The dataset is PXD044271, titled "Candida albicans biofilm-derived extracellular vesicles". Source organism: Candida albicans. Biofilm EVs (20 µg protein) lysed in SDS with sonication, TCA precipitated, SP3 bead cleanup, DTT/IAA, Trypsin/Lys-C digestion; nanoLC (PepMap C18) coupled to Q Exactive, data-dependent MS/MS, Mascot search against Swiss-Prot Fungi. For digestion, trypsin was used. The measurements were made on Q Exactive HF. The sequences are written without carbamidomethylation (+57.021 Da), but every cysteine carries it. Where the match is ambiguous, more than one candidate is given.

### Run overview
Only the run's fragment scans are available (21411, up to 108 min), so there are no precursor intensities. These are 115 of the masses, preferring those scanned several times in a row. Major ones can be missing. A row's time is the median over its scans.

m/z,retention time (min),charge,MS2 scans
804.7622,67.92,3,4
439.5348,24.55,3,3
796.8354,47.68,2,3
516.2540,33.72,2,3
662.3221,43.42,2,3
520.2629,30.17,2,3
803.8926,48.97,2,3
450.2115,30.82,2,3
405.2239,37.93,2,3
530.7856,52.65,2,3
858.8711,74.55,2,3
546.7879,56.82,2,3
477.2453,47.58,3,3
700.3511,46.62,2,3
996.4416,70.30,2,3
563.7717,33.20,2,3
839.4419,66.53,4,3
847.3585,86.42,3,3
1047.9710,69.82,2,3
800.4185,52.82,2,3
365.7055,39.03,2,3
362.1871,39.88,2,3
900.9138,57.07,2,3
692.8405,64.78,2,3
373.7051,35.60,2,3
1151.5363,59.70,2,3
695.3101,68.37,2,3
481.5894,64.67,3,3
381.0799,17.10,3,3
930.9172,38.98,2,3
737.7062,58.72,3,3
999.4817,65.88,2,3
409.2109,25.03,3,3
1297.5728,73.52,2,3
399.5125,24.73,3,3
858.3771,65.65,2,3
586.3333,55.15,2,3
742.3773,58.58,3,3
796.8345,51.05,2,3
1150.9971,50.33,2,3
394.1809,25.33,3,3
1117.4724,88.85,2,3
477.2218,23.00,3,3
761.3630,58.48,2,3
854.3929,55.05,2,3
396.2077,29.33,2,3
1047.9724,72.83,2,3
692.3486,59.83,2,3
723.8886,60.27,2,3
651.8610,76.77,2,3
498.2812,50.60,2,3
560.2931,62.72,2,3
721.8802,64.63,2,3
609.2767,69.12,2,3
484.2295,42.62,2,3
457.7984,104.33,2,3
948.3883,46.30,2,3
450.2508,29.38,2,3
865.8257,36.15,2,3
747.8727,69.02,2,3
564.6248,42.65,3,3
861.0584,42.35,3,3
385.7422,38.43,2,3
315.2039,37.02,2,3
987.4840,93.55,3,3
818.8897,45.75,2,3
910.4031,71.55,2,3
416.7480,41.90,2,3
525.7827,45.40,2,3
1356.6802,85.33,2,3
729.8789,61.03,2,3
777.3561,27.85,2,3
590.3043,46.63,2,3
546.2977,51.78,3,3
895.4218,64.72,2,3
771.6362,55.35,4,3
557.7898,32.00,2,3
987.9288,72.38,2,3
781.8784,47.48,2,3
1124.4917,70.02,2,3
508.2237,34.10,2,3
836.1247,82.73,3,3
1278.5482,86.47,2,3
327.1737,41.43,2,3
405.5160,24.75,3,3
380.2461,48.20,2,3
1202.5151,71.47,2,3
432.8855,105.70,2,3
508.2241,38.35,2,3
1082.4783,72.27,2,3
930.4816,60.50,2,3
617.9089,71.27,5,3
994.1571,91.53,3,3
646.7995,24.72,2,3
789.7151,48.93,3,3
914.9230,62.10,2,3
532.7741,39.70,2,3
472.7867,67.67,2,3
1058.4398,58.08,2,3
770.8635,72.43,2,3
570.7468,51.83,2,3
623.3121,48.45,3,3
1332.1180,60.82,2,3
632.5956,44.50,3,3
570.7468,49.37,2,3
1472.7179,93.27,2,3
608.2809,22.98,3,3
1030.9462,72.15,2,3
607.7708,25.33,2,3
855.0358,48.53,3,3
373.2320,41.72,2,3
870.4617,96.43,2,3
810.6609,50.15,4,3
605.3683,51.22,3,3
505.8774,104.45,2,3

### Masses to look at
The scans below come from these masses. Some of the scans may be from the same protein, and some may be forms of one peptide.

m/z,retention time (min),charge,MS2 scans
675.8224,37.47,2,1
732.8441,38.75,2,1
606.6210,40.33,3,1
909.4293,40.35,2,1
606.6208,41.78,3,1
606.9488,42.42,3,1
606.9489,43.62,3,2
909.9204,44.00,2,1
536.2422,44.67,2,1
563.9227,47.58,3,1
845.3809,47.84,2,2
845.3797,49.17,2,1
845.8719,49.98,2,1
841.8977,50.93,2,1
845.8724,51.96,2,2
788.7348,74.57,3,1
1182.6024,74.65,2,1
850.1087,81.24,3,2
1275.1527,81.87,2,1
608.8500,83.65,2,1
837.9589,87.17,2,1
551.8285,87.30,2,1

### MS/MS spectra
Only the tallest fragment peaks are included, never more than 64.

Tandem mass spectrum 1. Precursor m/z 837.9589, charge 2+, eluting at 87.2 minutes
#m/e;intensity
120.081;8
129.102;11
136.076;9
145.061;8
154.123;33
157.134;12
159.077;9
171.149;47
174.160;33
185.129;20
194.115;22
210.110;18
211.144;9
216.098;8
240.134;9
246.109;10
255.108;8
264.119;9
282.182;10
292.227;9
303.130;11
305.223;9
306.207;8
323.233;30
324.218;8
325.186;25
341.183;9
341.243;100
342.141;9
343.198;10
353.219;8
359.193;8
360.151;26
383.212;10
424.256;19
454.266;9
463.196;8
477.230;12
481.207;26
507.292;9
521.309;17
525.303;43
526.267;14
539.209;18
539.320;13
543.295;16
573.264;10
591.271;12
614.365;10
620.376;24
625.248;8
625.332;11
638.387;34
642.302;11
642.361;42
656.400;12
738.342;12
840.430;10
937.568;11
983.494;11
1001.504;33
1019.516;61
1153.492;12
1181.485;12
What each peak is: 264.12 = y3 +TGS | 477.23 = y6 +VGG | 591.27 = y7 +N | 738.34 = y8 +F | 1019.52 = y11 +PLA | 185.13 = b2 +AL | 343.20 = b4 +GT | 656.40 = b7 +VTL | 937.57 = b10 +PLA | 145.06 = y2-H2O | 246.11 = y3-H2O | 303.13 = y4-H2O | 360.15 = y5-H2O | 573.26 = y7-H2O | 1001.50 = y11-H2O | 325.19 = b4-H2O | 424.26 = b5-H2O | 525.30 = b6-H2O | 638.39 = b7-H2O | 157.13 = a2 | 216.10 = int GGT | 282.18 = int PLA | 359.19 = int GTVT | 543.30 = int PLAFN | 642.36 = int PLAFNV | 120.08 = imm. F
ID: ALGTVTLPLAFNVGGTGS
Chance of being right: 45%
Other contenders: ALGTVTLPIAFNVGGTGS, 45%
Leucine and isoleucine cannot be told apart here.
Source protein: Agglutinin-like protein 3 (ALS3, Q59L12) (or a close relative)

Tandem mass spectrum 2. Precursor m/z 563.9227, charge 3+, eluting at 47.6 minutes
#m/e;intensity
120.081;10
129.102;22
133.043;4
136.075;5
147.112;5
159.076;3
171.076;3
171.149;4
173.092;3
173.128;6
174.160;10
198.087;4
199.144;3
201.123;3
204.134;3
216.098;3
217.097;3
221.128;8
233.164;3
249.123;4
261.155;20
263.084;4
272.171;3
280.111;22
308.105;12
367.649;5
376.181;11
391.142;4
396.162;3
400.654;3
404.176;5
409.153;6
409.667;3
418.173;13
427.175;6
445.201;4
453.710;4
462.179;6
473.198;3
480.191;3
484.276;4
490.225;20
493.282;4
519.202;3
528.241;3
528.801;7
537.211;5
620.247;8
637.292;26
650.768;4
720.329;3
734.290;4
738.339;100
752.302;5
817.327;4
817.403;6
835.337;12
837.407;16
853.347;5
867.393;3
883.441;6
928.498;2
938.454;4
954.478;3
What each peak is: 147.11 = y1 +K | 204.13 = y2 +G | 261.16 = y3 +G | 376.18 = y4 +D | 490.23 = y5 +N | 637.29 = y6 +F | 738.34 = y7 +T | 837.41 = y8 +V | 938.45 = y9 +T | 308.11 = b2 +CF | 409.15 = b3 +T | 480.19 = b4 +A | 537.21 = b5 +G | 752.30 = b7 +TN | 853.35 = b8 +T | 129.10 = y1-H2O | 473.20 = y5-NH3 | 720.33 = y7-H2O | 391.14 = b3-H2O | 462.18 = b4-H2O | 519.20 = b5-H2O | 620.25 = b6-H2O | 734.29 = b7-H2O | 835.34 = b8-H2O | 133.04 = a1 | 280.11 = a2 | 159.08 = int GT | 173.09 = int TA | 173.13 = int TV-CO | 198.09 = int TN-H2O | 201.12 = int TV | 216.10 = int TN | 221.13 = int FT-CO | 249.12 = int FT | 120.08 = imm. F
ID: CFTAGTNTVTFNDGGK
Chance of being right: 99%
Source protein: Agglutinin-like protein 3 (ALS3, Q59L12)

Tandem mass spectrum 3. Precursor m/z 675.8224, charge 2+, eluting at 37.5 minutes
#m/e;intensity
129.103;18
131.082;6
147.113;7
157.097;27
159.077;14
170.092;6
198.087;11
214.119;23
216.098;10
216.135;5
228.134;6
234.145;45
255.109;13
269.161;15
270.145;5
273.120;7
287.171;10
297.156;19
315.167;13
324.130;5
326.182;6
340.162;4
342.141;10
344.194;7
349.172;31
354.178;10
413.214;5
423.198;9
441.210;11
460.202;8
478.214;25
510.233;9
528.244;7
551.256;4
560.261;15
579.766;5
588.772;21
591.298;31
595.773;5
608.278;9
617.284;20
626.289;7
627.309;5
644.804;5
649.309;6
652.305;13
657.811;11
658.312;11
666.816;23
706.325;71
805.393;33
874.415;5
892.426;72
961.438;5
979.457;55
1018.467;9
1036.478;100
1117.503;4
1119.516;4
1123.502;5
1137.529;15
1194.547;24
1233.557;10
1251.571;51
What each peak is: 147.11 = y1 +K | 234.15 = y2 +S | 349.17 = y3 +D | 478.21 = y4 +E | 591.30 = y5 +L | 706.33 = y6 +D | 805.39 = y7 +V | 892.43 = y8 +S | 979.46 = y9 +S | 1036.48 = y10 +G | 1137.53 = y11 +T | 1194.55 = y12 +G | 1251.57 = y13 +G | 626.29 = y13 2+ | 157.10 = b2 +VG | 214.12 = b3 +G | 315.17 = b4 +T | 1117.50 = b12 | 216.14 = y2-H2O | 460.20 = y4-H2O | 874.42 = y8-H2O | 961.44 = y9-H2O | 1018.47 = y10-H2O | 510.23 = y10-NH3 2+ | 1119.52 = y11-H2O | 560.26 = y11-H2O 2+ | 588.77 = y12-H2O 2+ | 1233.56 = y13-H2O | 617.28 = y13-H2O 2+ | 297.16 = b4-H2O | 354.18 = b5-H2O | 441.21 = b6-H2O | 528.24 = b7-H2O | 627.31 = b8-H2O | 129.10 = a2 | 287.17 = a4 | 666.82 = p-H2O 2+ | 131.08 = int GT-CO | 159.08 = int GT | 198.09 = int GGT-H2O | 216.10 = int GGT | 273.12 = int GGTG
ID: VGGTGSSVDLEDSK
Chance of being right: 99%
Source protein: Agglutinin-like protein 3 (ALS3, Q59L12) (or a close relative)

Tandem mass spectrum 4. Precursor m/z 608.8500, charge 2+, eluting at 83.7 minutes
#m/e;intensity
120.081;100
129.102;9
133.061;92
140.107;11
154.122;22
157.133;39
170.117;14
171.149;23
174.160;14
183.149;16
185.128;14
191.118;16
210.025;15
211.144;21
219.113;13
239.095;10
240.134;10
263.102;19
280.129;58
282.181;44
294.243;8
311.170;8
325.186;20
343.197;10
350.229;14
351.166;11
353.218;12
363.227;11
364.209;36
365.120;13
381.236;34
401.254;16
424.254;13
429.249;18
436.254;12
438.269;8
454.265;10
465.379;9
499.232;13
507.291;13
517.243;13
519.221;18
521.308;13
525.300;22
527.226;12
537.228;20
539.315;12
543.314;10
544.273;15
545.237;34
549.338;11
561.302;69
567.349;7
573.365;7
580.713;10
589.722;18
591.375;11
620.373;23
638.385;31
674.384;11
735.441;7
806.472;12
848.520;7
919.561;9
What each peak is: 133.06 = y1 +N | 280.13 = y2 +F | 351.17 = y3 +A | 561.30 = y5 +PL | 674.38 = y6 +L | 185.13 = b2 +AL | 343.20 = b4 +GT | 543.31 = b6 +VT | 263.10 = y2-NH3 | 544.27 = y5-NH3 | 325.19 = b4-H2O | 424.25 = b5-H2O | 525.30 = b6-H2O | 638.39 = b7-H2O | 735.44 = b8-H2O | 848.52 = b9-H2O | 919.56 = b10-H2O | 157.13 = a2 | 183.15 = int LP-CO | 191.12 = int AF-CO | 211.14 = int LP | 219.11 = int AF | 282.18 = int PLA | 429.25 = int PLAF | 120.08 = imm. F
ID: ALGTVTLPLAFN
Chance of being right: 50%
Other contenders: ALGTVTLPIAFN, 50%
Leucine and isoleucine cannot be told apart here.
Source protein: Agglutinin-like protein 3 (ALS3, Q59L12) (or a close relative)

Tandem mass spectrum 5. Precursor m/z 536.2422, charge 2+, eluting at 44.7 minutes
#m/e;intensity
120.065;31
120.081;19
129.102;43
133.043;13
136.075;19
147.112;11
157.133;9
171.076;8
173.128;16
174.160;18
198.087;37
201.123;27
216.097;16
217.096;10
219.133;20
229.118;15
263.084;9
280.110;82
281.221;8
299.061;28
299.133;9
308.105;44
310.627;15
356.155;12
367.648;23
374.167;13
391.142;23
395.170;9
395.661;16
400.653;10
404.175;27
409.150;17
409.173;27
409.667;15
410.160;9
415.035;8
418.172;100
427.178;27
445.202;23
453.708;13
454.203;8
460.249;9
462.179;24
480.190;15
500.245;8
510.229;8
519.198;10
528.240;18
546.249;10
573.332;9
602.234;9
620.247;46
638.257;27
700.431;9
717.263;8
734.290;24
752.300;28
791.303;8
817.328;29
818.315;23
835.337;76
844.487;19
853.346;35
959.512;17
Compared with scan 2, this peptide measures about 618.28 Da lighter. The peaks in common include scan 2's b2, b3, b4, b7 and b8. Moved by the same mass: scan 2's y7 to 120.07 (y1 here), y8 to 219.13 (y2 here).
What each peak is: 120.07 = y1 +T | 219.13 = y2 +V | 308.11 = b2 +CF | 409.15 = b3 +T | 480.19 = b4 +A | 638.26 = b6 +GT | 752.30 = b7 +N | 853.35 = b8 +T | 201.12 = y2-H2O | 391.14 = b3-H2O | 462.18 = b4-H2O | 519.20 = b5-H2O | 620.25 = b6-H2O | 734.29 = b7-H2O | 835.34 = b8-H2O | 133.04 = a1 | 280.11 = a2 | 198.09 = int TN-H2O | 216.10 = int TN | 374.17 = int GTNT | 120.08 = imm. F
ID: CFTAGTNTVT
Chance of being right: 99%
Source protein: Agglutinin-like protein 3 (ALS3, Q59L12) (or a close relative)

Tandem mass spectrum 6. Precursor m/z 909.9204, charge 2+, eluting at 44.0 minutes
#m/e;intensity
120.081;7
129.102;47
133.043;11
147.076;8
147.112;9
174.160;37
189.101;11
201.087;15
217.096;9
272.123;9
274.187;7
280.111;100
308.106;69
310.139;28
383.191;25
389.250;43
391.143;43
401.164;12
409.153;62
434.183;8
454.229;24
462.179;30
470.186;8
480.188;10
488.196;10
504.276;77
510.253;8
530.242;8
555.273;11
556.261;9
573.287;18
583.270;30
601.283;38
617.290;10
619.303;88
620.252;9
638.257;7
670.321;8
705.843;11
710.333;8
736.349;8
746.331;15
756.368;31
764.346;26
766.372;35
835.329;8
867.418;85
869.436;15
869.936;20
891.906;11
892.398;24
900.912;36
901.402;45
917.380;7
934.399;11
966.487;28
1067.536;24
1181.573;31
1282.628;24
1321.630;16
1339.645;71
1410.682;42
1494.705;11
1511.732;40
Against scan 2, this peptide measures about 129.08 Da heavier. Recurring here: that scan's b2, b3, b4 and y1. Shifted by that mass: that scan's y5 to 619.30 (y6 here), y6 to 766.37 (y7 here), y7 to 867.42 (y8 here), y8 to 966.49 (y9 here), y9 to 1067.54 (y10 here).
What each peak is: 147.11 = y1 +K | 389.25 = y4 +GGK | 504.28 = y5 +D | 619.30 = y6 +N[+0.9840] | 766.37 = y7 +F | 867.42 = y8 +T | 966.49 = y9 +V | 1067.54 = y10 +T | 1181.57 = y11 +N | 1282.63 = y12 +T | 1339.65 = y13 +G | 670.32 = y13 2+ | 1410.68 = y14 +A | 705.84 = y14 2+ | 1511.73 = y15 +T | 756.37 = y15 2+ | 308.11 = b2 +CF | 409.15 = b3 +T | 480.19 = b4 +A | 638.26 = b6 +GT | 129.10 = y1-H2O | 1321.63 = y13-H2O | 1494.71 = y15-NH3 | 391.14 = b3-H2O | 462.18 = b4-H2O | 620.25 = b6-H2O | 934.40 = b9-H2O | 133.04 = a1 | 280.11 = a2 | 900.91 = p-H2O 2+ | 901.40 = p-NH3 2+ | 120.08 = imm. F
ID: CFTAGTNTVTFN[+0.9840]DGGKK
Chance of being right: 99%
Source protein: Agglutinin-like protein 3 (ALS3, Q59L12)

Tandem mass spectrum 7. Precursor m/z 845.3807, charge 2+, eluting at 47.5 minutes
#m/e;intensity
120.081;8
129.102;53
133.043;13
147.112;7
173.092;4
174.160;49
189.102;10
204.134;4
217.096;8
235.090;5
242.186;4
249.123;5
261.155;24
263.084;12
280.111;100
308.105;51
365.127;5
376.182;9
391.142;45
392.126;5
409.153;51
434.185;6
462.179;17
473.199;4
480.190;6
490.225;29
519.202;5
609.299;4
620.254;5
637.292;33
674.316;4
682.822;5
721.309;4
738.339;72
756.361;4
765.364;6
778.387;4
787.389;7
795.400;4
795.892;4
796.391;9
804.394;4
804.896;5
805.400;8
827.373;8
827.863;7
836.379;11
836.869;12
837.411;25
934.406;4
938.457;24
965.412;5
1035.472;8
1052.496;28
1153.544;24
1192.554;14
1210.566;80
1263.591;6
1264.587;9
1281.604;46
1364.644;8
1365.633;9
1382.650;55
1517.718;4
Same neutral mass as scan 2, in a different charge state and at about the same time. Recurring here: that scan's y2, y3, y4, y5, y6, y7, y8 and y9.
What each peak is: 147.11 = y1 +K | 204.13 = y2 +G | 261.16 = y3 +G | 376.18 = y4 +D | 490.23 = y5 +N | 637.29 = y6 +F | 738.34 = y7 +T | 837.41 = y8 +V | 938.46 = y9 +T | 1052.50 = y10 +N | 1153.54 = y11 +T | 1210.57 = y12 +G | 1281.60 = y13 +A | 1382.65 = y14 +T | 765.36 = y15 2+ +F | 308.11 = b2 +CF | 409.15 = b3 +T | 480.19 = b4 +A | 129.10 = y1-H2O | 473.20 = y5-NH3 | 721.31 = y7-NH3 | 1192.55 = y12-H2O | 1263.59 = y13-H2O | 1264.59 = y13-NH3 | 1364.64 = y14-H2O | 1365.63 = y14-NH3 | 682.82 = y14-H2O 2+ | 756.36 = y15-H2O 2+ | 391.14 = b3-H2O | 462.18 = b4-H2O | 519.20 = b5-H2O | 620.25 = b6-H2O | 934.41 = b9-H2O | 133.04 = a1 | 280.11 = a2 | 836.38 = p-H2O 2+ | 836.87 = p-NH3 2+ | 173.09 = int TA | 249.12 = int FT | 120.08 = imm. F
ID: CFTAGTNTVTFNDGGK
Chance of being right: 99%
Source protein: Agglutinin-like protein 3 (ALS3, Q59L12)

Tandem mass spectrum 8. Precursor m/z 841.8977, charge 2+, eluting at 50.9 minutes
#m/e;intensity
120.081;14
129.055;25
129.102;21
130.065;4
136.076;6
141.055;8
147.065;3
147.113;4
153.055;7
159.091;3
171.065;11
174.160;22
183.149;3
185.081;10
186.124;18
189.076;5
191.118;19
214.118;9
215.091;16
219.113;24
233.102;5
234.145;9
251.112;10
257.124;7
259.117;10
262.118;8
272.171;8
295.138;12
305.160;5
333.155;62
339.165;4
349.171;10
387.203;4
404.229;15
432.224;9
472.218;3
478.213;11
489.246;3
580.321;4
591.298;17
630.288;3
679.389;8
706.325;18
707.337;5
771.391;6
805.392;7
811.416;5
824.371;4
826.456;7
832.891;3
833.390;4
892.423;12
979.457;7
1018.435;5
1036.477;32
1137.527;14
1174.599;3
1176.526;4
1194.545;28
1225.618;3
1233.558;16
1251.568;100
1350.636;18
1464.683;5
Relative to scan 3, this peptide measures about 332.15 Da heavier. Shared peaks include scan 3's y6, y7, y8, y9, y10, y11, y12 and y13. Moved by the same mass: scan 3's b2 to 489.25 (b5 here).
What each peak is: 147.11 = y1 +K | 234.15 = y2 +S | 349.17 = y3 +D | 478.21 = y4 +E | 591.30 = y5 +L | 706.33 = y6 +D | 805.39 = y7 +V | 892.42 = y8 +S | 979.46 = y9 +S | 1036.48 = y10 +G | 1137.53 = y11 +T | 1194.55 = y12 +G | 1251.57 = y13 +G | 1350.64 = y14 +V | 1464.68 = y15 +N | 219.11 = b2 +AF | 333.16 = b3 +N | 432.22 = b4 +V | 489.25 = b5 +G | 129.10 = y1-H2O | 1176.53 = y12-H2O | 1233.56 = y13-H2O | 472.22 = b5-NH3 | 630.29 = b7-NH3 | 191.12 = a2 | 305.16 = a3 | 404.23 = a4 | 832.89 = p-H2O 2+ | 833.39 = p-NH3 2+ | 186.12 = int NV-CO | 214.12 = int NV | 262.12 = int FN | 120.08 = imm. F
ID: AFNVGGTGSSVDLEDSK
Chance of being right: 99%
Source protein: Agglutinin-like protein 3 (ALS3, Q59L12) (or a close relative)

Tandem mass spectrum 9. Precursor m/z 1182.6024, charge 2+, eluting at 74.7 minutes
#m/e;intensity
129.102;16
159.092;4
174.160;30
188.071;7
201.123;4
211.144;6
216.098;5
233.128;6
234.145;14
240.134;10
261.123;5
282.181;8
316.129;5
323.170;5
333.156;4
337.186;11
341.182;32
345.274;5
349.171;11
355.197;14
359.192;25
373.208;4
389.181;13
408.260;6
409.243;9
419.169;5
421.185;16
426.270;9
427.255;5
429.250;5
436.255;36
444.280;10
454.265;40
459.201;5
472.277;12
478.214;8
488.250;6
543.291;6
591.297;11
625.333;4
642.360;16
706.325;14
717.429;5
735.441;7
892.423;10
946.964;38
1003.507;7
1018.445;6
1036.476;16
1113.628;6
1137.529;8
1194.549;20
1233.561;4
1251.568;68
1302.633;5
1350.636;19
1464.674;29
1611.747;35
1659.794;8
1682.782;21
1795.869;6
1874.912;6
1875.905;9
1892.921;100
What each peak is: 234.15 = y2 +SK | 349.17 = y3 +D | 478.21 = y4 +E | 591.30 = y5 +L | 706.33 = y6 +D | 892.42 = y8 +SV | 1036.48 = y10 +GS | 1137.53 = y11 +T | 1194.55 = y12 +G | 1251.57 = y13 +G | 1350.64 = y14 +V | 1464.67 = y15 +N | 1611.75 = y16 +F | 1682.78 = y17 +A | 1795.87 = y18 +L | 1892.92 = y19 +P | 946.96 = y19 2+ | 1003.51 = y20 2+ +L | 359.19 = b4 | 472.28 = b5 +L | 1113.63 = b11 | 129.10 = y1-H2O | 1233.56 = y13-H2O | 1874.91 = y19-H2O | 1875.91 = y19-NH3 | 240.13 = b3-H2O | 341.18 = b4-H2O | 454.27 = b5-H2O | 735.44 = b8-H2O | 444.28 = a5 | 201.12 = int TV | 211.14 = int LP | 216.10 = int GGT | 282.18 = int PLA | 333.16 = int AFN | 429.25 = int PLAF | 543.29 = int PLAFN | 642.36 = int PLAFNV
ID: GTVTLPLAFNVGGTGSSVDLEDSK
Chance of being right: 50%
Other contenders: GTVTLPIAFNVGGTGSSVDLEDSK, 50%
Leucine and isoleucine cannot be told apart here.
Source protein: Agglutinin-like protein 3 (ALS3, Q59L12) (or a close relative)

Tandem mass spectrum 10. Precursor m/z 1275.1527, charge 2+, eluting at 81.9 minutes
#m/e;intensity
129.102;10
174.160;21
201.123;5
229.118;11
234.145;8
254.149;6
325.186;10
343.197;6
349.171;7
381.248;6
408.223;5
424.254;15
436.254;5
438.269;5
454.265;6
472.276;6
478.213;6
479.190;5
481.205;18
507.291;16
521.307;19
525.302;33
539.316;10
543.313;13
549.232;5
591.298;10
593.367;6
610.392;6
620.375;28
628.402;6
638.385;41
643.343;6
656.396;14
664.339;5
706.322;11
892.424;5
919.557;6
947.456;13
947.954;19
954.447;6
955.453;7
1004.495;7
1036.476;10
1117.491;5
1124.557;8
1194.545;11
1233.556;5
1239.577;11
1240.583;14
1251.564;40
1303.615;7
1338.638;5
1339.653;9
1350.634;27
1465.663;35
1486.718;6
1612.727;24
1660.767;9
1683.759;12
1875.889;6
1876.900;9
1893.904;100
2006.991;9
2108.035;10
What each peak is: 234.15 = y2 +SK | 349.17 = y3 +D | 478.21 = y4 +E | 591.30 = y5 +L | 706.32 = y6 +D | 892.42 = y8 +SV | 1036.48 = y10 +GS | 1194.55 = y12 +GT | 1251.56 = y13 +G | 1350.63 = y14 +V | 1465.66 = y15 +N[+0.9840] | 1612.73 = y16 +F | 1683.76 = y17 +A | 1893.90 = y19 +PL | 947.46 = y19 2+ | 2006.99 = y20 +L | 2108.04 = y21 +T | 343.20 = b4 | 543.31 = b6 +VT | 656.40 = b7 +L | 129.10 = y1-H2O | 1233.56 = y13-H2O | 1875.89 = y19-H2O | 325.19 = b4-H2O | 424.25 = b5-H2O | 525.30 = b6-H2O | 638.39 = b7-H2O | 919.56 = b10-H2O | 628.40 = a7 | 201.12 = int TV | 229.12 = int DL | 643.34 = int PLAFN[+0.9840]V | 947.95 = y19 2+ isotope | 1876.90 = y19-H2O isotope
ID: ALGTVTLPLAFN[+0.9840]VGGTGSSVDLEDSK
Chance of being right: 50%
Other contenders: ALGTVTLPIAFN[+0.9840]VGGTGSSVDLEDSK, 50%
Leucine and isoleucine cannot be told apart here.
Source protein: Agglutinin-like protein 3 (ALS3, Q59L12) (or a close relative)

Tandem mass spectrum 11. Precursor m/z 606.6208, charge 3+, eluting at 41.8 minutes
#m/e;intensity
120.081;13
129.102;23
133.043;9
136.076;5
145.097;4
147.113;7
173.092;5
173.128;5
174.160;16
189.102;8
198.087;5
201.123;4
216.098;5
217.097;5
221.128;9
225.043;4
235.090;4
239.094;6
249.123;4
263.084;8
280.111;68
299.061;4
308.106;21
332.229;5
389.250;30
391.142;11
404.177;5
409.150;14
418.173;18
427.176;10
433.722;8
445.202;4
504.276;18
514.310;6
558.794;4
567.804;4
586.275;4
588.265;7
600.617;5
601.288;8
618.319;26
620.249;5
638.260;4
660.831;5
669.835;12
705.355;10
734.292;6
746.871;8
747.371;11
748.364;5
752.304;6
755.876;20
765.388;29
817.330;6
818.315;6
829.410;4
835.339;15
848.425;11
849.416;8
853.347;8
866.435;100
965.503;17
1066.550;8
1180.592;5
Against scan 6, the neutral mass is about 0.99 Da lighter. The peaks in common include scan 6's b2, b3, b6, y1, y4 and y5. Moved by the same mass: scan 6's y6 to 618.32, y7 to 765.39, y8 to 866.44, y9 to 965.50, y10 to 1066.55.
What each peak is: 147.11 = y1 +K | 332.23 = y3 +GK | 389.25 = y4 +G | 504.28 = y5 +D | 618.32 = y6 +N | 765.39 = y7 +F | 866.44 = y8 +T | 433.72 = y8 2+ | 965.50 = y9 +V | 1066.55 = y10 +T | 1180.59 = y11 +N | 669.84 = y13 2+ +GT | 705.36 = y14 2+ +A | 755.88 = y15 2+ +T | 829.41 = y16 2+ +F | 308.11 = b2 +CF | 409.15 = b3 +T | 638.26 = b6 +AGT | 752.30 = b7 +N | 853.35 = b8 +T | 129.10 = y1-H2O | 601.29 = y6-NH3 | 747.37 = y7-H2O | 748.36 = y7-NH3 | 848.43 = y8-H2O | 849.42 = y8-NH3 | 660.83 = y13-H2O 2+ | 746.87 = y15-H2O 2+ | 391.14 = b3-H2O | 620.25 = b6-H2O | 734.29 = b7-H2O | 835.34 = b8-H2O | 133.04 = a1 | 280.11 = a2 | 600.62 = p-H2O 3+ | 145.10 = int TA-CO | 173.09 = int TA | 173.13 = int TV-CO | 198.09 = int TN-H2O | 201.12 = int TV | 216.10 = int TN | 221.13 = int FT-CO | 249.12 = int FT | 120.08 = imm. F
ID: CFTAGTNTVTFNDGGKK
Chance of being right: 99%
Source protein: Agglutinin-like protein 3 (ALS3, Q59L12)

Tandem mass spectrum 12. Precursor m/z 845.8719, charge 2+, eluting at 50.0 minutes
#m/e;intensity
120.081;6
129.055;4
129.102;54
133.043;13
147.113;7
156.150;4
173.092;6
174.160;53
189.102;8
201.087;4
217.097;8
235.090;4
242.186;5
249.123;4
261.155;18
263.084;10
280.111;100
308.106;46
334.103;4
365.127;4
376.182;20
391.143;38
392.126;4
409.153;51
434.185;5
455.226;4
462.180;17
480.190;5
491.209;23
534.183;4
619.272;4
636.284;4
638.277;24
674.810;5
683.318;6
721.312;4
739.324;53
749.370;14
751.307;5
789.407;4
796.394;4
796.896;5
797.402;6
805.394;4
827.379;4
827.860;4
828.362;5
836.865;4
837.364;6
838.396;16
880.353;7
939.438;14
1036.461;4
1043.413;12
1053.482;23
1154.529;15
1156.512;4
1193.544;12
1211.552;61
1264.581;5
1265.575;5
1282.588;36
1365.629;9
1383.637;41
Compared with scan 7, the neutral mass is about 0.98 Da heavier. The peaks in common include scan 7's b2, b3, b4, y1, y3 and y4. Moved by the same mass: that scan's y5 to 491.21, y6 to 638.28, y7 to 739.32, y8 to 838.40, y9 to 939.44.
What each peak is: 147.11 = y1 +K | 261.16 = y3 +GG | 376.18 = y4 +D | 491.21 = y5 +N[+0.9840] | 638.28 = y6 +F | 739.32 = y7 +T | 838.40 = y8 +V | 939.44 = y9 +T | 1154.53 = y11 +TN | 1211.55 = y12 +G | 1282.59 = y13 +A | 1383.64 = y14 +T | 308.11 = b2 +CF | 409.15 = b3 +T | 480.19 = b4 +A | 129.10 = y1-H2O | 721.31 = y7-H2O | 1193.54 = y12-H2O | 1264.58 = y13-H2O | 1365.63 = y14-H2O | 683.32 = y14-H2O 2+ | 391.14 = b3-H2O | 462.18 = b4-H2O | 133.04 = a1 | 280.11 = a2 | 836.87 = p-H2O 2+ | 837.36 = p-NH3 2+ | 173.09 = int TA | 249.12 = int FT | 120.08 = imm. F | 1265.58 = y13-H2O isotope
ID: CFTAGTNTVTFN[+0.9840]DGGK
Chance of being right: 99%
Source protein: Agglutinin-like protein 3 (ALS3, Q59L12)

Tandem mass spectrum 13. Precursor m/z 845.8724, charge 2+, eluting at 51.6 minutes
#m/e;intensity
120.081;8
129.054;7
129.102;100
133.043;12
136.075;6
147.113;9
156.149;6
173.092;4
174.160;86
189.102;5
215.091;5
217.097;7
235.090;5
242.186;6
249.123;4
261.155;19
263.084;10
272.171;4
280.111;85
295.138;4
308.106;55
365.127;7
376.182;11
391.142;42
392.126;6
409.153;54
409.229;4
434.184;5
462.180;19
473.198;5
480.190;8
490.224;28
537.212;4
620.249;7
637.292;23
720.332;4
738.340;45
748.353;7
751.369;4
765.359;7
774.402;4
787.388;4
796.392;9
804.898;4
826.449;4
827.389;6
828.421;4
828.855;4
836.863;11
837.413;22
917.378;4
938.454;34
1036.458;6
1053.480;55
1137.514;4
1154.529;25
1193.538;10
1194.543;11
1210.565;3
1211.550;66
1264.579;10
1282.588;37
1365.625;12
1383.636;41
Same precursor as scan 12, but 2 min later. A modification may sit on another residue here, which would move the fragments between the two sites. The peaks in common include that scan's b4, y1, y3, y4, y11, y12, y13 and y14.
What each peak is: 147.11 = y1 +K | 261.16 = y3 +GG | 376.18 = y4 +D | 490.22 = y5 +N | 637.29 = y6 +F | 738.34 = y7 +T | 837.41 = y8 +V | 938.45 = y9 +T | 1053.48 = y10 +N[+0.9840] | 1154.53 = y11 +T | 1211.55 = y12 +G | 1282.59 = y13 +A | 1383.64 = y14 +T | 308.11 = b2 +CF | 409.15 = b3 +T | 480.19 = b4 +A | 537.21 = b5 +G | 129.10 = y1-H2O | 473.20 = y5-NH3 | 720.33 = y7-H2O | 1193.54 = y12-H2O | 1264.58 = y13-H2O | 1365.63 = y14-H2O | 391.14 = b3-H2O | 462.18 = b4-H2O | 620.25 = b6-H2O | 133.04 = a1 | 280.11 = a2 | 836.86 = p-H2O 2+ | 173.09 = int TA | 249.12 = int FT | 120.08 = imm. F | 1194.54 = y12-H2O isotope
ID: CFTAGTN[+0.9840]TVTFNDGGK
Chance of being right: 99%
Source protein: Agglutinin-like protein 3 (ALS3, Q59L12)

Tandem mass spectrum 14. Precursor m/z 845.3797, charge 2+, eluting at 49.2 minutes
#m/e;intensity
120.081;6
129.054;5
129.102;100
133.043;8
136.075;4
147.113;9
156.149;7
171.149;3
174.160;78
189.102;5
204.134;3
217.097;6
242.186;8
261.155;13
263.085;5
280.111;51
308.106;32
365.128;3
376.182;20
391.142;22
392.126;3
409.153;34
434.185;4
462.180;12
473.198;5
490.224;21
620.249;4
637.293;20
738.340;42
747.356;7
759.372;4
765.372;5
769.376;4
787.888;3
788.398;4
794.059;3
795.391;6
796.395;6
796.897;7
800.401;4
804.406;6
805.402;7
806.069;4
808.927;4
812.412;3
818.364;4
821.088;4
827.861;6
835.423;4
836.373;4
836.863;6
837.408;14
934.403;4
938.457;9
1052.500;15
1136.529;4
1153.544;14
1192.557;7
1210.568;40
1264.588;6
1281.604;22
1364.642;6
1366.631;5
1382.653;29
Same neutral mass as scan 2, in a different charge state, but 2 min later. Shared peaks include that scan's y2, y3, y4, y5, y6, y7, y8 and y9.
What each peak is: 147.11 = y1 +K | 204.13 = y2 +G | 261.16 = y3 +G | 376.18 = y4 +D | 490.22 = y5 +N | 637.29 = y6 +F | 738.34 = y7 +T | 837.41 = y8 +V | 938.46 = y9 +T | 1052.50 = y10 +N | 1153.54 = y11 +T | 1210.57 = y12 +G | 1281.60 = y13 +A | 1382.65 = y14 +T | 308.11 = b2 +CF | 409.15 = b3 +T | 129.10 = y1-H2O | 473.20 = y5-NH3 | 1136.53 = y11-NH3 | 1192.56 = y12-H2O | 1264.59 = y13-NH3 | 1364.64 = y14-H2O | 391.14 = b3-H2O | 462.18 = b4-H2O | 620.25 = b6-H2O | 934.40 = b9-H2O | 133.04 = a1 | 280.11 = a2 | 836.37 = p-H2O 2+ | 836.86 = p-NH3 2+ | 120.08 = imm. F
ID: CFTAGTNTVTFNDGGK
Chance of being right: 99%
Source protein: Agglutinin-like protein 3 (ALS3, Q59L12)

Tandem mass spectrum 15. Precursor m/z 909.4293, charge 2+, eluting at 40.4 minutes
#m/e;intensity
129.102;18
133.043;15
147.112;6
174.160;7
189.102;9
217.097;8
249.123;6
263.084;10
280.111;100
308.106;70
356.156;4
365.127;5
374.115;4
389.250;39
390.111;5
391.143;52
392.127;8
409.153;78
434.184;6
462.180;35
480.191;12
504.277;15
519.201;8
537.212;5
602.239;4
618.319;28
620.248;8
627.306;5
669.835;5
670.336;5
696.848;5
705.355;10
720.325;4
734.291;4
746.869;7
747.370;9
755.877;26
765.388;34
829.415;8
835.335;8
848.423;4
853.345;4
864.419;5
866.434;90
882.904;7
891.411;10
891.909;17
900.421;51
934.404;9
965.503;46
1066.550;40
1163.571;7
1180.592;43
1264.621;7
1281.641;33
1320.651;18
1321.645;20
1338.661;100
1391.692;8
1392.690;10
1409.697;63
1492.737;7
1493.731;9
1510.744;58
The same neutral mass as scan 11, at another charge. Recurring here: scan 11's y8, y9, y10, y11, y13 2+, y14 2+, y15 2+ and y16 2+.
What each peak is: 147.11 = y1 +K | 389.25 = y4 +GGK | 504.28 = y5 +D | 618.32 = y6 +N | 765.39 = y7 +F | 866.43 = y8 +T | 965.50 = y9 +V | 1066.55 = y10 +T | 1180.59 = y11 +N | 1281.64 = y12 +T | 1338.66 = y13 +G | 669.84 = y13 2+ | 1409.70 = y14 +A | 705.36 = y14 2+ | 1510.74 = y15 +T | 755.88 = y15 2+ | 829.42 = y16 2+ +F | 308.11 = b2 +CF | 409.15 = b3 +T | 480.19 = b4 +A | 537.21 = b5 +G | 853.35 = b8 +TNT | 129.10 = y1-H2O | 747.37 = y7-H2O | 848.42 = y8-H2O | 1163.57 = y11-NH3 | 1264.62 = y12-NH3 | 1320.65 = y13-H2O | 1321.65 = y13-NH3 | 1391.69 = y14-H2O | 1492.74 = y15-H2O | 1493.73 = y15-NH3 | 746.87 = y15-H2O 2+ | 391.14 = b3-H2O | 462.18 = b4-H2O | 519.20 = b5-H2O | 620.25 = b6-H2O | 734.29 = b7-H2O | 835.34 = b8-H2O | 934.40 = b9-H2O | 133.04 = a1 | 280.11 = a2 | 900.42 = p-H2O 2+ | 249.12 = int FT | 670.34 = y13 2+ isotope | 1392.69 = y14-H2O isotope
ID: CFTAGTNTVTFNDGGKK
Chance of being right: 99%
Source protein: Agglutinin-like protein 3 (ALS3, Q59L12)

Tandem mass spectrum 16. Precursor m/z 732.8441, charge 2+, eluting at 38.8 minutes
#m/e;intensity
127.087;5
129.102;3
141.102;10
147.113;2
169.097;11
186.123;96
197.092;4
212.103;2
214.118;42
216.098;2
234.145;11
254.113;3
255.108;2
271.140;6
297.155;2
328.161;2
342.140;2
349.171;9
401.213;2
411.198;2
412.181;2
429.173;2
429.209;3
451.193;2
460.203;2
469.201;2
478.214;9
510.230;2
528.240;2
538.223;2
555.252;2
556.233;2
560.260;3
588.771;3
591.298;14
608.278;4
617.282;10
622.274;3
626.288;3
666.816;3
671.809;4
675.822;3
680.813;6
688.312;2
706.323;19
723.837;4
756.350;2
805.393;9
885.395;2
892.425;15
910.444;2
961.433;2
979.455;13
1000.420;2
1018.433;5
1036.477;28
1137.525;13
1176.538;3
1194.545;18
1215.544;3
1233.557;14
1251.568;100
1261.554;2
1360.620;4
Compared with scan 3, the neutral mass is about 114.04 Da heavier. The peaks in common include scan 3's y7, y8, y9, y10, y11, y12, y13 and y13 2+. Shifted by that mass: that scan's b2 to 271.14 (b3 here), b3 to 328.16 (b4 here), b4 to 429.21 (b5 here).
What each peak is: 147.11 = y1 +K | 234.15 = y2 +S | 349.17 = y3 +D | 478.21 = y4 +E | 591.30 = y5 +L | 706.32 = y6 +D | 805.39 = y7 +V | 892.43 = y8 +S | 979.46 = y9 +S | 1036.48 = y10 +G | 1137.53 = y11 +T | 1194.55 = y12 +G | 1251.57 = y13 +G | 626.29 = y13 2+ | 675.82 = y14 2+ +V | 214.12 = b2 +NV | 271.14 = b3 +G | 328.16 = b4 +G | 429.21 = b5 +T | 129.10 = y1-H2O | 460.20 = y4-H2O | 688.31 = y6-H2O | 510.23 = y10-NH3 2+ | 560.26 = y11-H2O 2+ | 1176.54 = y12-H2O | 588.77 = y12-H2O 2+ | 1233.56 = y13-H2O | 617.28 = y13-H2O 2+ | 666.82 = y14-H2O 2+ | 197.09 = b2-NH3 | 254.11 = b3-NH3 | 411.20 = b5-H2O | 412.18 = b5-NH3 | 469.20 = b6-NH3 | 555.25 = b7-H2O | 556.23 = b7-NH3 | 186.12 = a2 | 401.21 = a5 | 723.84 = p-H2O 2+ | 216.10 = int GGT
ID: NVGGTGSSVDLEDSK
Chance of being right: 99%
Source protein: Agglutinin-like protein 3 (ALS3, Q59L12) (or a close relative)

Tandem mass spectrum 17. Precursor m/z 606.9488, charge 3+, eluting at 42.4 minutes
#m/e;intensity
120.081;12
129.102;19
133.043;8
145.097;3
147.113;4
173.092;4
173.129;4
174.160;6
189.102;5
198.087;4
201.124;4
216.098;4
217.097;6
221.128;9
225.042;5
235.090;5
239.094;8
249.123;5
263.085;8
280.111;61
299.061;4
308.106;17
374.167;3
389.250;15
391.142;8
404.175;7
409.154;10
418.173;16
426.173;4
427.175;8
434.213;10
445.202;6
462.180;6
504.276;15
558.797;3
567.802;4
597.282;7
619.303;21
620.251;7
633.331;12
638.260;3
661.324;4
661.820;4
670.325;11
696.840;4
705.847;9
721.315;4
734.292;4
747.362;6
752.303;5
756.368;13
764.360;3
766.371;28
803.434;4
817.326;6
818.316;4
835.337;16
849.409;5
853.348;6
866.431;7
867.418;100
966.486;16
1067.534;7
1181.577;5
Same neutral mass as scan 6, at another charge, but 2 min earlier. The peaks in common include that scan's y7, y8, y9, y10, y11, y13 2+, y14 2+ and y15 2+.
What each peak is: 147.11 = y1 +K | 389.25 = y4 +GGK | 504.28 = y5 +D | 619.30 = y6 +N[+0.9840] | 766.37 = y7 +F | 867.42 = y8 +T | 434.21 = y8 2+ | 966.49 = y9 +V | 1067.53 = y10 +T | 1181.58 = y11 +N | 670.33 = y13 2+ +GT | 705.85 = y14 2+ +A | 756.37 = y15 2+ +T | 308.11 = b2 +CF | 409.15 = b3 +T | 638.26 = b6 +AGT | 752.30 = b7 +N | 853.35 = b8 +T | 129.10 = y1-H2O | 849.41 = y8-H2O | 661.32 = y13-H2O 2+ | 661.82 = y13-NH3 2+ | 696.84 = y14-H2O 2+ | 747.36 = y15-H2O 2+ | 391.14 = b3-H2O | 462.18 = b4-H2O | 620.25 = b6-H2O | 734.29 = b7-H2O | 835.34 = b8-H2O | 133.04 = a1 | 280.11 = a2 | 145.10 = int TA-CO | 173.09 = int TA | 173.13 = int TV-CO | 198.09 = int TN-H2O | 201.12 = int TV | 216.10 = int TN | 221.13 = int FT-CO | 249.12 = int FT | 374.17 = int GTNT | 120.08 = imm. F
ID: CFTAGTNTVTFN[+0.9840]DGGKK
Chance of being right: 99%
Source protein: Agglutinin-like protein 3 (ALS3, Q59L12)

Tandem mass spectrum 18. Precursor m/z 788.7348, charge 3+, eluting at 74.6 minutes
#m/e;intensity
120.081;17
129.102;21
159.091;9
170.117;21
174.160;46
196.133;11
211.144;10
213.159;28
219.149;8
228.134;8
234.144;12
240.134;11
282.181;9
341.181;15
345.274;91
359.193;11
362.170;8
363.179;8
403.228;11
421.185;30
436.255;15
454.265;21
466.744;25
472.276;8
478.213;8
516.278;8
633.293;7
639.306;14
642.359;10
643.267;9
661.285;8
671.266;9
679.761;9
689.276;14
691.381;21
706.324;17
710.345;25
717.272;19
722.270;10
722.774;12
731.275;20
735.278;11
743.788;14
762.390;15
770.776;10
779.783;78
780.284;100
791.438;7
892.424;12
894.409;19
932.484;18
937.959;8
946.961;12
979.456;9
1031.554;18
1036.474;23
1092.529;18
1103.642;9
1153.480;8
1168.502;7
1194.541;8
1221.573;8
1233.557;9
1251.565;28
What each peak is: 234.14 = y2 +SK | 478.21 = y4 +ED | 706.32 = y6 +DL | 892.42 = y8 +SV | 979.46 = y9 +S | 1036.47 = y10 +G | 1194.54 = y12 +GT | 1251.57 = y13 +G | 946.96 = y19 2+ | 359.19 = b4 | 472.28 = b5 +L | 129.10 = y1-H2O | 1233.56 = y13-H2O | 937.96 = y19-H2O 2+ | 240.13 = b3-H2O | 341.18 = b4-H2O | 454.27 = b5-H2O | 282.18 = int PLA | 642.36 = int PLAFNV | 120.08 = imm. F
ID: GTVTLPLAFNVGGTGSSVDLEDSK
Chance of being right: 45%
Other contenders: GTVTLPIAFNVGGTGSSVDLEDSK, 45%
Leucine and isoleucine cannot be told apart here.
Source protein: Agglutinin-like protein 3 (ALS3, Q59L12) (or a close relative)

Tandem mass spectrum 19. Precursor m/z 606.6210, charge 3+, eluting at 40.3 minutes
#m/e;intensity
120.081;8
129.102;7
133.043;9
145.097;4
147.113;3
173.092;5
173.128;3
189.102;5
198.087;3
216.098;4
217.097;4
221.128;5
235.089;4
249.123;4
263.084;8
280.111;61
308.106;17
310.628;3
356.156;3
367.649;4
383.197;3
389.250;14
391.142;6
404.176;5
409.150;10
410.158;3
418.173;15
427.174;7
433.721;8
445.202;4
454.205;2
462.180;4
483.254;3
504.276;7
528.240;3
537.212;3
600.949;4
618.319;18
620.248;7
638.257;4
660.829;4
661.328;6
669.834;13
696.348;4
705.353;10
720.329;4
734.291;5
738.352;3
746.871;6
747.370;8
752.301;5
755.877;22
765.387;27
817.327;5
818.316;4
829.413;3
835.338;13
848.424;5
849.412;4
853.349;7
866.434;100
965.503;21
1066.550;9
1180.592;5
The same precursor as scan 11. The peaks in common include scan 11's y8 2+, y9, y10, y11, y13 2+, y14 2+, y15 2+ and y16 2+.
What each peak is: 147.11 = y1 +K | 389.25 = y4 +GGK | 504.28 = y5 +D | 618.32 = y6 +N | 765.39 = y7 +F | 383.20 = y7 2+ | 866.43 = y8 +T | 433.72 = y8 2+ | 965.50 = y9 +V | 483.25 = y9 2+ | 1066.55 = y10 +T | 1180.59 = y11 +N | 669.83 = y13 2+ +GT | 705.35 = y14 2+ +A | 755.88 = y15 2+ +T | 829.41 = y16 2+ +F | 308.11 = b2 +CF | 409.15 = b3 +T | 537.21 = b5 +AG | 638.26 = b6 +T | 752.30 = b7 +N | 853.35 = b8 +T | 129.10 = y1-H2O | 747.37 = y7-H2O | 848.42 = y8-H2O | 849.41 = y8-NH3 | 660.83 = y13-H2O 2+ | 696.35 = y14-H2O 2+ | 746.87 = y15-H2O 2+ | 391.14 = b3-H2O | 462.18 = b4-H2O | 620.25 = b6-H2O | 734.29 = b7-H2O | 835.34 = b8-H2O | 133.04 = a1 | 280.11 = a2 | 600.95 = p-NH3 3+ | 145.10 = int TA-CO | 173.09 = int TA | 198.09 = int TN-H2O | 216.10 = int TN | 221.13 = int FT-CO | 249.12 = int FT | 120.08 = imm. F | 661.33 = y13-H2O 2+ isotope
ID: CFTAGTNTVTFNDGGKK
Chance of being right: 99%
Source protein: Agglutinin-like protein 3 (ALS3, Q59L12)

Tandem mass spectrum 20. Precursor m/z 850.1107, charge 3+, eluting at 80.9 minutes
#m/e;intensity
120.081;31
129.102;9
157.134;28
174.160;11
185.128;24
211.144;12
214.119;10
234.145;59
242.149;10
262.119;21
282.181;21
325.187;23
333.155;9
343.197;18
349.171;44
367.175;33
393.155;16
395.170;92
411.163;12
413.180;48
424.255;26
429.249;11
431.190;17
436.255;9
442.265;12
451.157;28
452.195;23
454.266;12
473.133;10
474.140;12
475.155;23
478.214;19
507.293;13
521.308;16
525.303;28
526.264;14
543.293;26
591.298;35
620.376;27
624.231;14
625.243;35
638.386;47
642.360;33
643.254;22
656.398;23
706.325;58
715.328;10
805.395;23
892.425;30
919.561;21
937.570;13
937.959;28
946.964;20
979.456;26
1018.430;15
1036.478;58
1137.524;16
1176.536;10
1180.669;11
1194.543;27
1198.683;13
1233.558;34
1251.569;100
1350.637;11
Against scan 8, this peptide measures about 865.53 Da heavier. The peaks in common include that scan's y7, y8, y9, y10, y11, y12, y13 and y14. Shifted by that mass: scan 8's b3 to 1198.68 (b12 here).
What each peak is: 234.15 = y2 +SK | 349.17 = y3 +D | 478.21 = y4 +E | 591.30 = y5 +L | 706.33 = y6 +D | 805.40 = y7 +V | 892.43 = y8 +S | 979.46 = y9 +S | 1036.48 = y10 +G | 1137.52 = y11 +T | 1194.54 = y12 +G | 1251.57 = y13 +G | 1350.64 = y14 +V | 946.96 = y19 2+ | 185.13 = b2 +AL | 242.15 = b3 +G | 343.20 = b4 +T | 442.27 = b5 +V | 656.40 = b7 +TL | 937.57 = b10 +PLA | 1198.68 = b12 +FN | 129.10 = y1-H2O | 1176.54 = y12-H2O | 1233.56 = y13-H2O | 937.96 = y19-H2O 2+ | 325.19 = b4-H2O | 424.26 = b5-H2O | 525.30 = b6-H2O | 638.39 = b7-H2O | 919.56 = b10-H2O | 1180.67 = b12-H2O | 157.13 = a2 | 211.14 = int LP | 214.12 = int NV | 262.12 = int FN | 282.18 = int PLA | 333.16 = int AFN | 429.25 = int PLAF | 543.29 = int PLAFN | 642.36 = int PLAFNV | 120.08 = imm. F
ID: ALGTVTLPLAFNVGGTGSSVDLEDSK
Chance of being right: 99%
Source protein: Agglutinin-like protein 3 (ALS3, Q59L12) (or a close relative)

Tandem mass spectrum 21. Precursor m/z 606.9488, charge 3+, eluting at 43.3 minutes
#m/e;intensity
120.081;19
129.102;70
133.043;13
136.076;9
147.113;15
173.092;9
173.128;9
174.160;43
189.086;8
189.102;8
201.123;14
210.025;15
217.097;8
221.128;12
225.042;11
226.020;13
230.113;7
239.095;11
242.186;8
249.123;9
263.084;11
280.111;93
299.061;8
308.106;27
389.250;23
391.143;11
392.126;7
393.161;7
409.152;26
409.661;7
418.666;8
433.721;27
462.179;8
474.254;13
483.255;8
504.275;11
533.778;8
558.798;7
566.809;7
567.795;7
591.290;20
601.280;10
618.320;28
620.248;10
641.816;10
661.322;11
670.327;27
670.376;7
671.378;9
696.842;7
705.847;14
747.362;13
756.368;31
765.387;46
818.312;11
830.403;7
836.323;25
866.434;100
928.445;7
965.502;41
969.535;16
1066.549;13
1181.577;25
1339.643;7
The same precursor as scan 17. A modification may sit on another residue here, which would move the fragments between the two sites. Shared peaks include scan 17's b3, y1, y4, y5, y11, y13 2+, y14 2+ and y15 2+.
What each peak is: 147.11 = y1 +K | 389.25 = y4 +GGK | 504.28 = y5 +D | 618.32 = y6 +N | 765.39 = y7 +F | 866.43 = y8 +T | 433.72 = y8 2+ | 965.50 = y9 +V | 483.26 = y9 2+ | 1066.55 = y10 +T | 533.78 = y10 2+ | 1181.58 = y11 +N[+0.9840] | 591.29 = y11 2+ | 641.82 = y12 2+ +T | 1339.64 = y13 +G | 670.33 = y13 2+ | 705.85 = y14 2+ +A | 756.37 = y15 2+ +T | 308.11 = b2 +CF | 409.15 = b3 +T | 129.10 = y1-H2O | 474.25 = y9-H2O 2+ | 661.32 = y13-H2O 2+ | 696.84 = y14-H2O 2+ | 747.36 = y15-H2O 2+ | 391.14 = b3-H2O | 462.18 = b4-H2O | 620.25 = b6-H2O | 836.32 = b8-H2O | 133.04 = a1 | 280.11 = a2 | 173.09 = int TA | 173.13 = int TV-CO | 201.12 = int TV | 221.13 = int FT-CO | 230.11 = int TAG | 249.12 = int FT | 120.08 = imm. F
ID: CFTAGTN[+0.9840]TVTFNDGGKK
Chance of being right: 99%
Source protein: Agglutinin-like protein 3 (ALS3, Q59L12)

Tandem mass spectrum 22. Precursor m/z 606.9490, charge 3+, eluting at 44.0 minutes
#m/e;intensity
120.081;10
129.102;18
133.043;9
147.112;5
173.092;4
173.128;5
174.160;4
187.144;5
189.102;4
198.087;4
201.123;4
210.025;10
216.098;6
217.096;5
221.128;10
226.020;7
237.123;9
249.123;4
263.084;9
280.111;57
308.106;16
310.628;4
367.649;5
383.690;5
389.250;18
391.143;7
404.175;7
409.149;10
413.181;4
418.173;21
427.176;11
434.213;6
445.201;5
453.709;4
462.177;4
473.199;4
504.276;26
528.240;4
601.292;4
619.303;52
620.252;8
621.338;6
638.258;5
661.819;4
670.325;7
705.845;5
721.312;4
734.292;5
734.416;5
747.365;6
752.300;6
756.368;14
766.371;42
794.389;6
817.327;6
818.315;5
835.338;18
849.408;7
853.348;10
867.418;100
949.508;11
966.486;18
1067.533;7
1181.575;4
Same precursor as scan 17, but 2 min later. Recurring here: scan 17's y8, y8 2+, y9, y10, y11, y13 2+, y14 2+ and y15 2+.
What each peak is: 147.11 = y1 +K | 389.25 = y4 +GGK | 504.28 = y5 +D | 619.30 = y6 +N[+0.9840] | 766.37 = y7 +F | 383.69 = y7 2+ | 867.42 = y8 +T | 434.21 = y8 2+ | 966.49 = y9 +V | 1067.53 = y10 +T | 1181.58 = y11 +N | 670.33 = y13 2+ +GT | 705.85 = y14 2+ +A | 756.37 = y15 2+ +T | 308.11 = b2 +CF | 409.15 = b3 +T | 638.26 = b6 +AGT | 752.30 = b7 +N | 853.35 = b8 +T | 129.10 = y1-H2O | 601.29 = y6-H2O | 849.41 = y8-H2O | 661.82 = y13-NH3 2+ | 747.37 = y15-H2O 2+ | 391.14 = b3-H2O | 462.18 = b4-H2O | 620.25 = b6-H2O | 734.29 = b7-H2O | 835.34 = b8-H2O | 133.04 = a1 | 280.11 = a2 | 173.09 = int TA | 173.13 = int TV-CO | 198.09 = int TN-H2O | 201.12 = int TV | 216.10 = int TN | 221.13 = int FT-CO | 249.12 = int FT | 120.08 = imm. F
ID: CFTAGTNTVTFN[+0.9840]DGGKK
Chance of being right: 99%
Source protein: Agglutinin-like protein 3 (ALS3, Q59L12)

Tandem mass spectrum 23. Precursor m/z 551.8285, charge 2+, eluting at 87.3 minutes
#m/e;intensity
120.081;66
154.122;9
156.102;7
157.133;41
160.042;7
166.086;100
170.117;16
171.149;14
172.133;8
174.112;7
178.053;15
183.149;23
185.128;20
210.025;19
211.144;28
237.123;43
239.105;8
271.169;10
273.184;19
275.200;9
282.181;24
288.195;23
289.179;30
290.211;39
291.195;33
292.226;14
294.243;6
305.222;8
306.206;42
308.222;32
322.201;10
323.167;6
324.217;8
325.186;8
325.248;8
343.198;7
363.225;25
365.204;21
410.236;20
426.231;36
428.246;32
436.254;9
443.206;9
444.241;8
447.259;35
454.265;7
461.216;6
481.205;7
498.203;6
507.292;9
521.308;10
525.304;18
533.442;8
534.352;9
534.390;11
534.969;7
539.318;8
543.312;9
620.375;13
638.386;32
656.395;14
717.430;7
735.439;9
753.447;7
What each peak is: 166.09 = y1 +F | 237.12 = y2 +A | 447.26 = y4 +PL | 185.13 = b2 +AL | 343.20 = b4 +GT | 543.31 = b6 +VT | 656.40 = b7 +L | 753.45 = b8 +P | 325.19 = b4-H2O | 525.30 = b6-H2O | 638.39 = b7-H2O | 735.44 = b8-H2O | 157.13 = a2 | 282.18 = int PLA | 120.08 = imm. F
ID: ALGTVTLPLAF
Chance of being right: 50%
Other contenders: ALGTVTLPIAF, 50%
Leucine and isoleucine cannot be told apart here.
Source protein: Agglutinin-like protein 3 (ALS3, Q59L12) (or a close relative)

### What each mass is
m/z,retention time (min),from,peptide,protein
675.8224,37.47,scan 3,VGGTGSSVDLEDSK,ALS3 (or a close relative)
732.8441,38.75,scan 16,NVGGTGSSVDLEDSK,ALS3 (or a close relative)
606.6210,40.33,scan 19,CFTAGTNTVTFNDGGKK,ALS3
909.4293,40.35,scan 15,CFTAGTNTVTFNDGGKK,ALS3
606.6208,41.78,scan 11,CFTAGTNTVTFNDGGKK,ALS3
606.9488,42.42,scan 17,CFTAGTNTVTFN[+0.9840]DGGKK,ALS3
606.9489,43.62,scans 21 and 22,CFTAGTN[+0.9840]TVTFNDGGKK,ALS3
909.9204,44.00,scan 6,CFTAGTNTVTFN[+0.9840]DGGKK,ALS3
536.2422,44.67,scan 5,CFTAGTNTVT,ALS3 (or a close relative)
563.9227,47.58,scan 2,CFTAGTNTVTFNDGGK,ALS3
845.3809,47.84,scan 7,CFTAGTNTVTFNDGGK,ALS3
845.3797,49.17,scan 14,CFTAGTNTVTFNDGGK,ALS3
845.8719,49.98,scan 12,CFTAGTNTVTFN[+0.9840]DGGK,ALS3
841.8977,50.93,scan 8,AFNVGGTGSSVDLEDSK,ALS3 (or a close relative)
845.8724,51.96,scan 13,CFTAGTN[+0.9840]TVTFNDGGK,ALS3
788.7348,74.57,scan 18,GTVTLPLAFNVGGTGSSVDLEDSK (I or L uncertain),ALS3 (or a close relative)
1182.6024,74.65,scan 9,GTVTLPLAFNVGGTGSSVDLEDSK (I or L uncertain),ALS3 (or a close relative)
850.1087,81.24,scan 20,ALGTVTLPLAFNVGGTGSSVDLEDSK,ALS3 (or a close relative)
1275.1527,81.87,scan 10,ALGTVTLPLAFN[+0.9840]VGGTGSSVDLEDSK (I or L uncertain),ALS3 (or a close relative)
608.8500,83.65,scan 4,ALGTVTLPLAFN (I or L uncertain),ALS3 (or a close relative)
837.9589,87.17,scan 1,ALGTVTLPLAFNVGGTGS (I or L uncertain),ALS3 (or a close relative)
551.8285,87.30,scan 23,ALGTVTLPLAF (I or L uncertain),ALS3 (or a close relative)

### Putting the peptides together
- Scans 1, 2, 3, 4, 5, 6, 7, 8, 9, 10, 11, 12, 13, 14, 15, 16, 17, 18, 19, 20, 21, 22 and 23: 11 peptides of Agglutinin-like protein 3 (ALS3, Q59L12). These scans cover residues 124-166 of its 1155 residues. 9 of the peptides could also come from a close relative.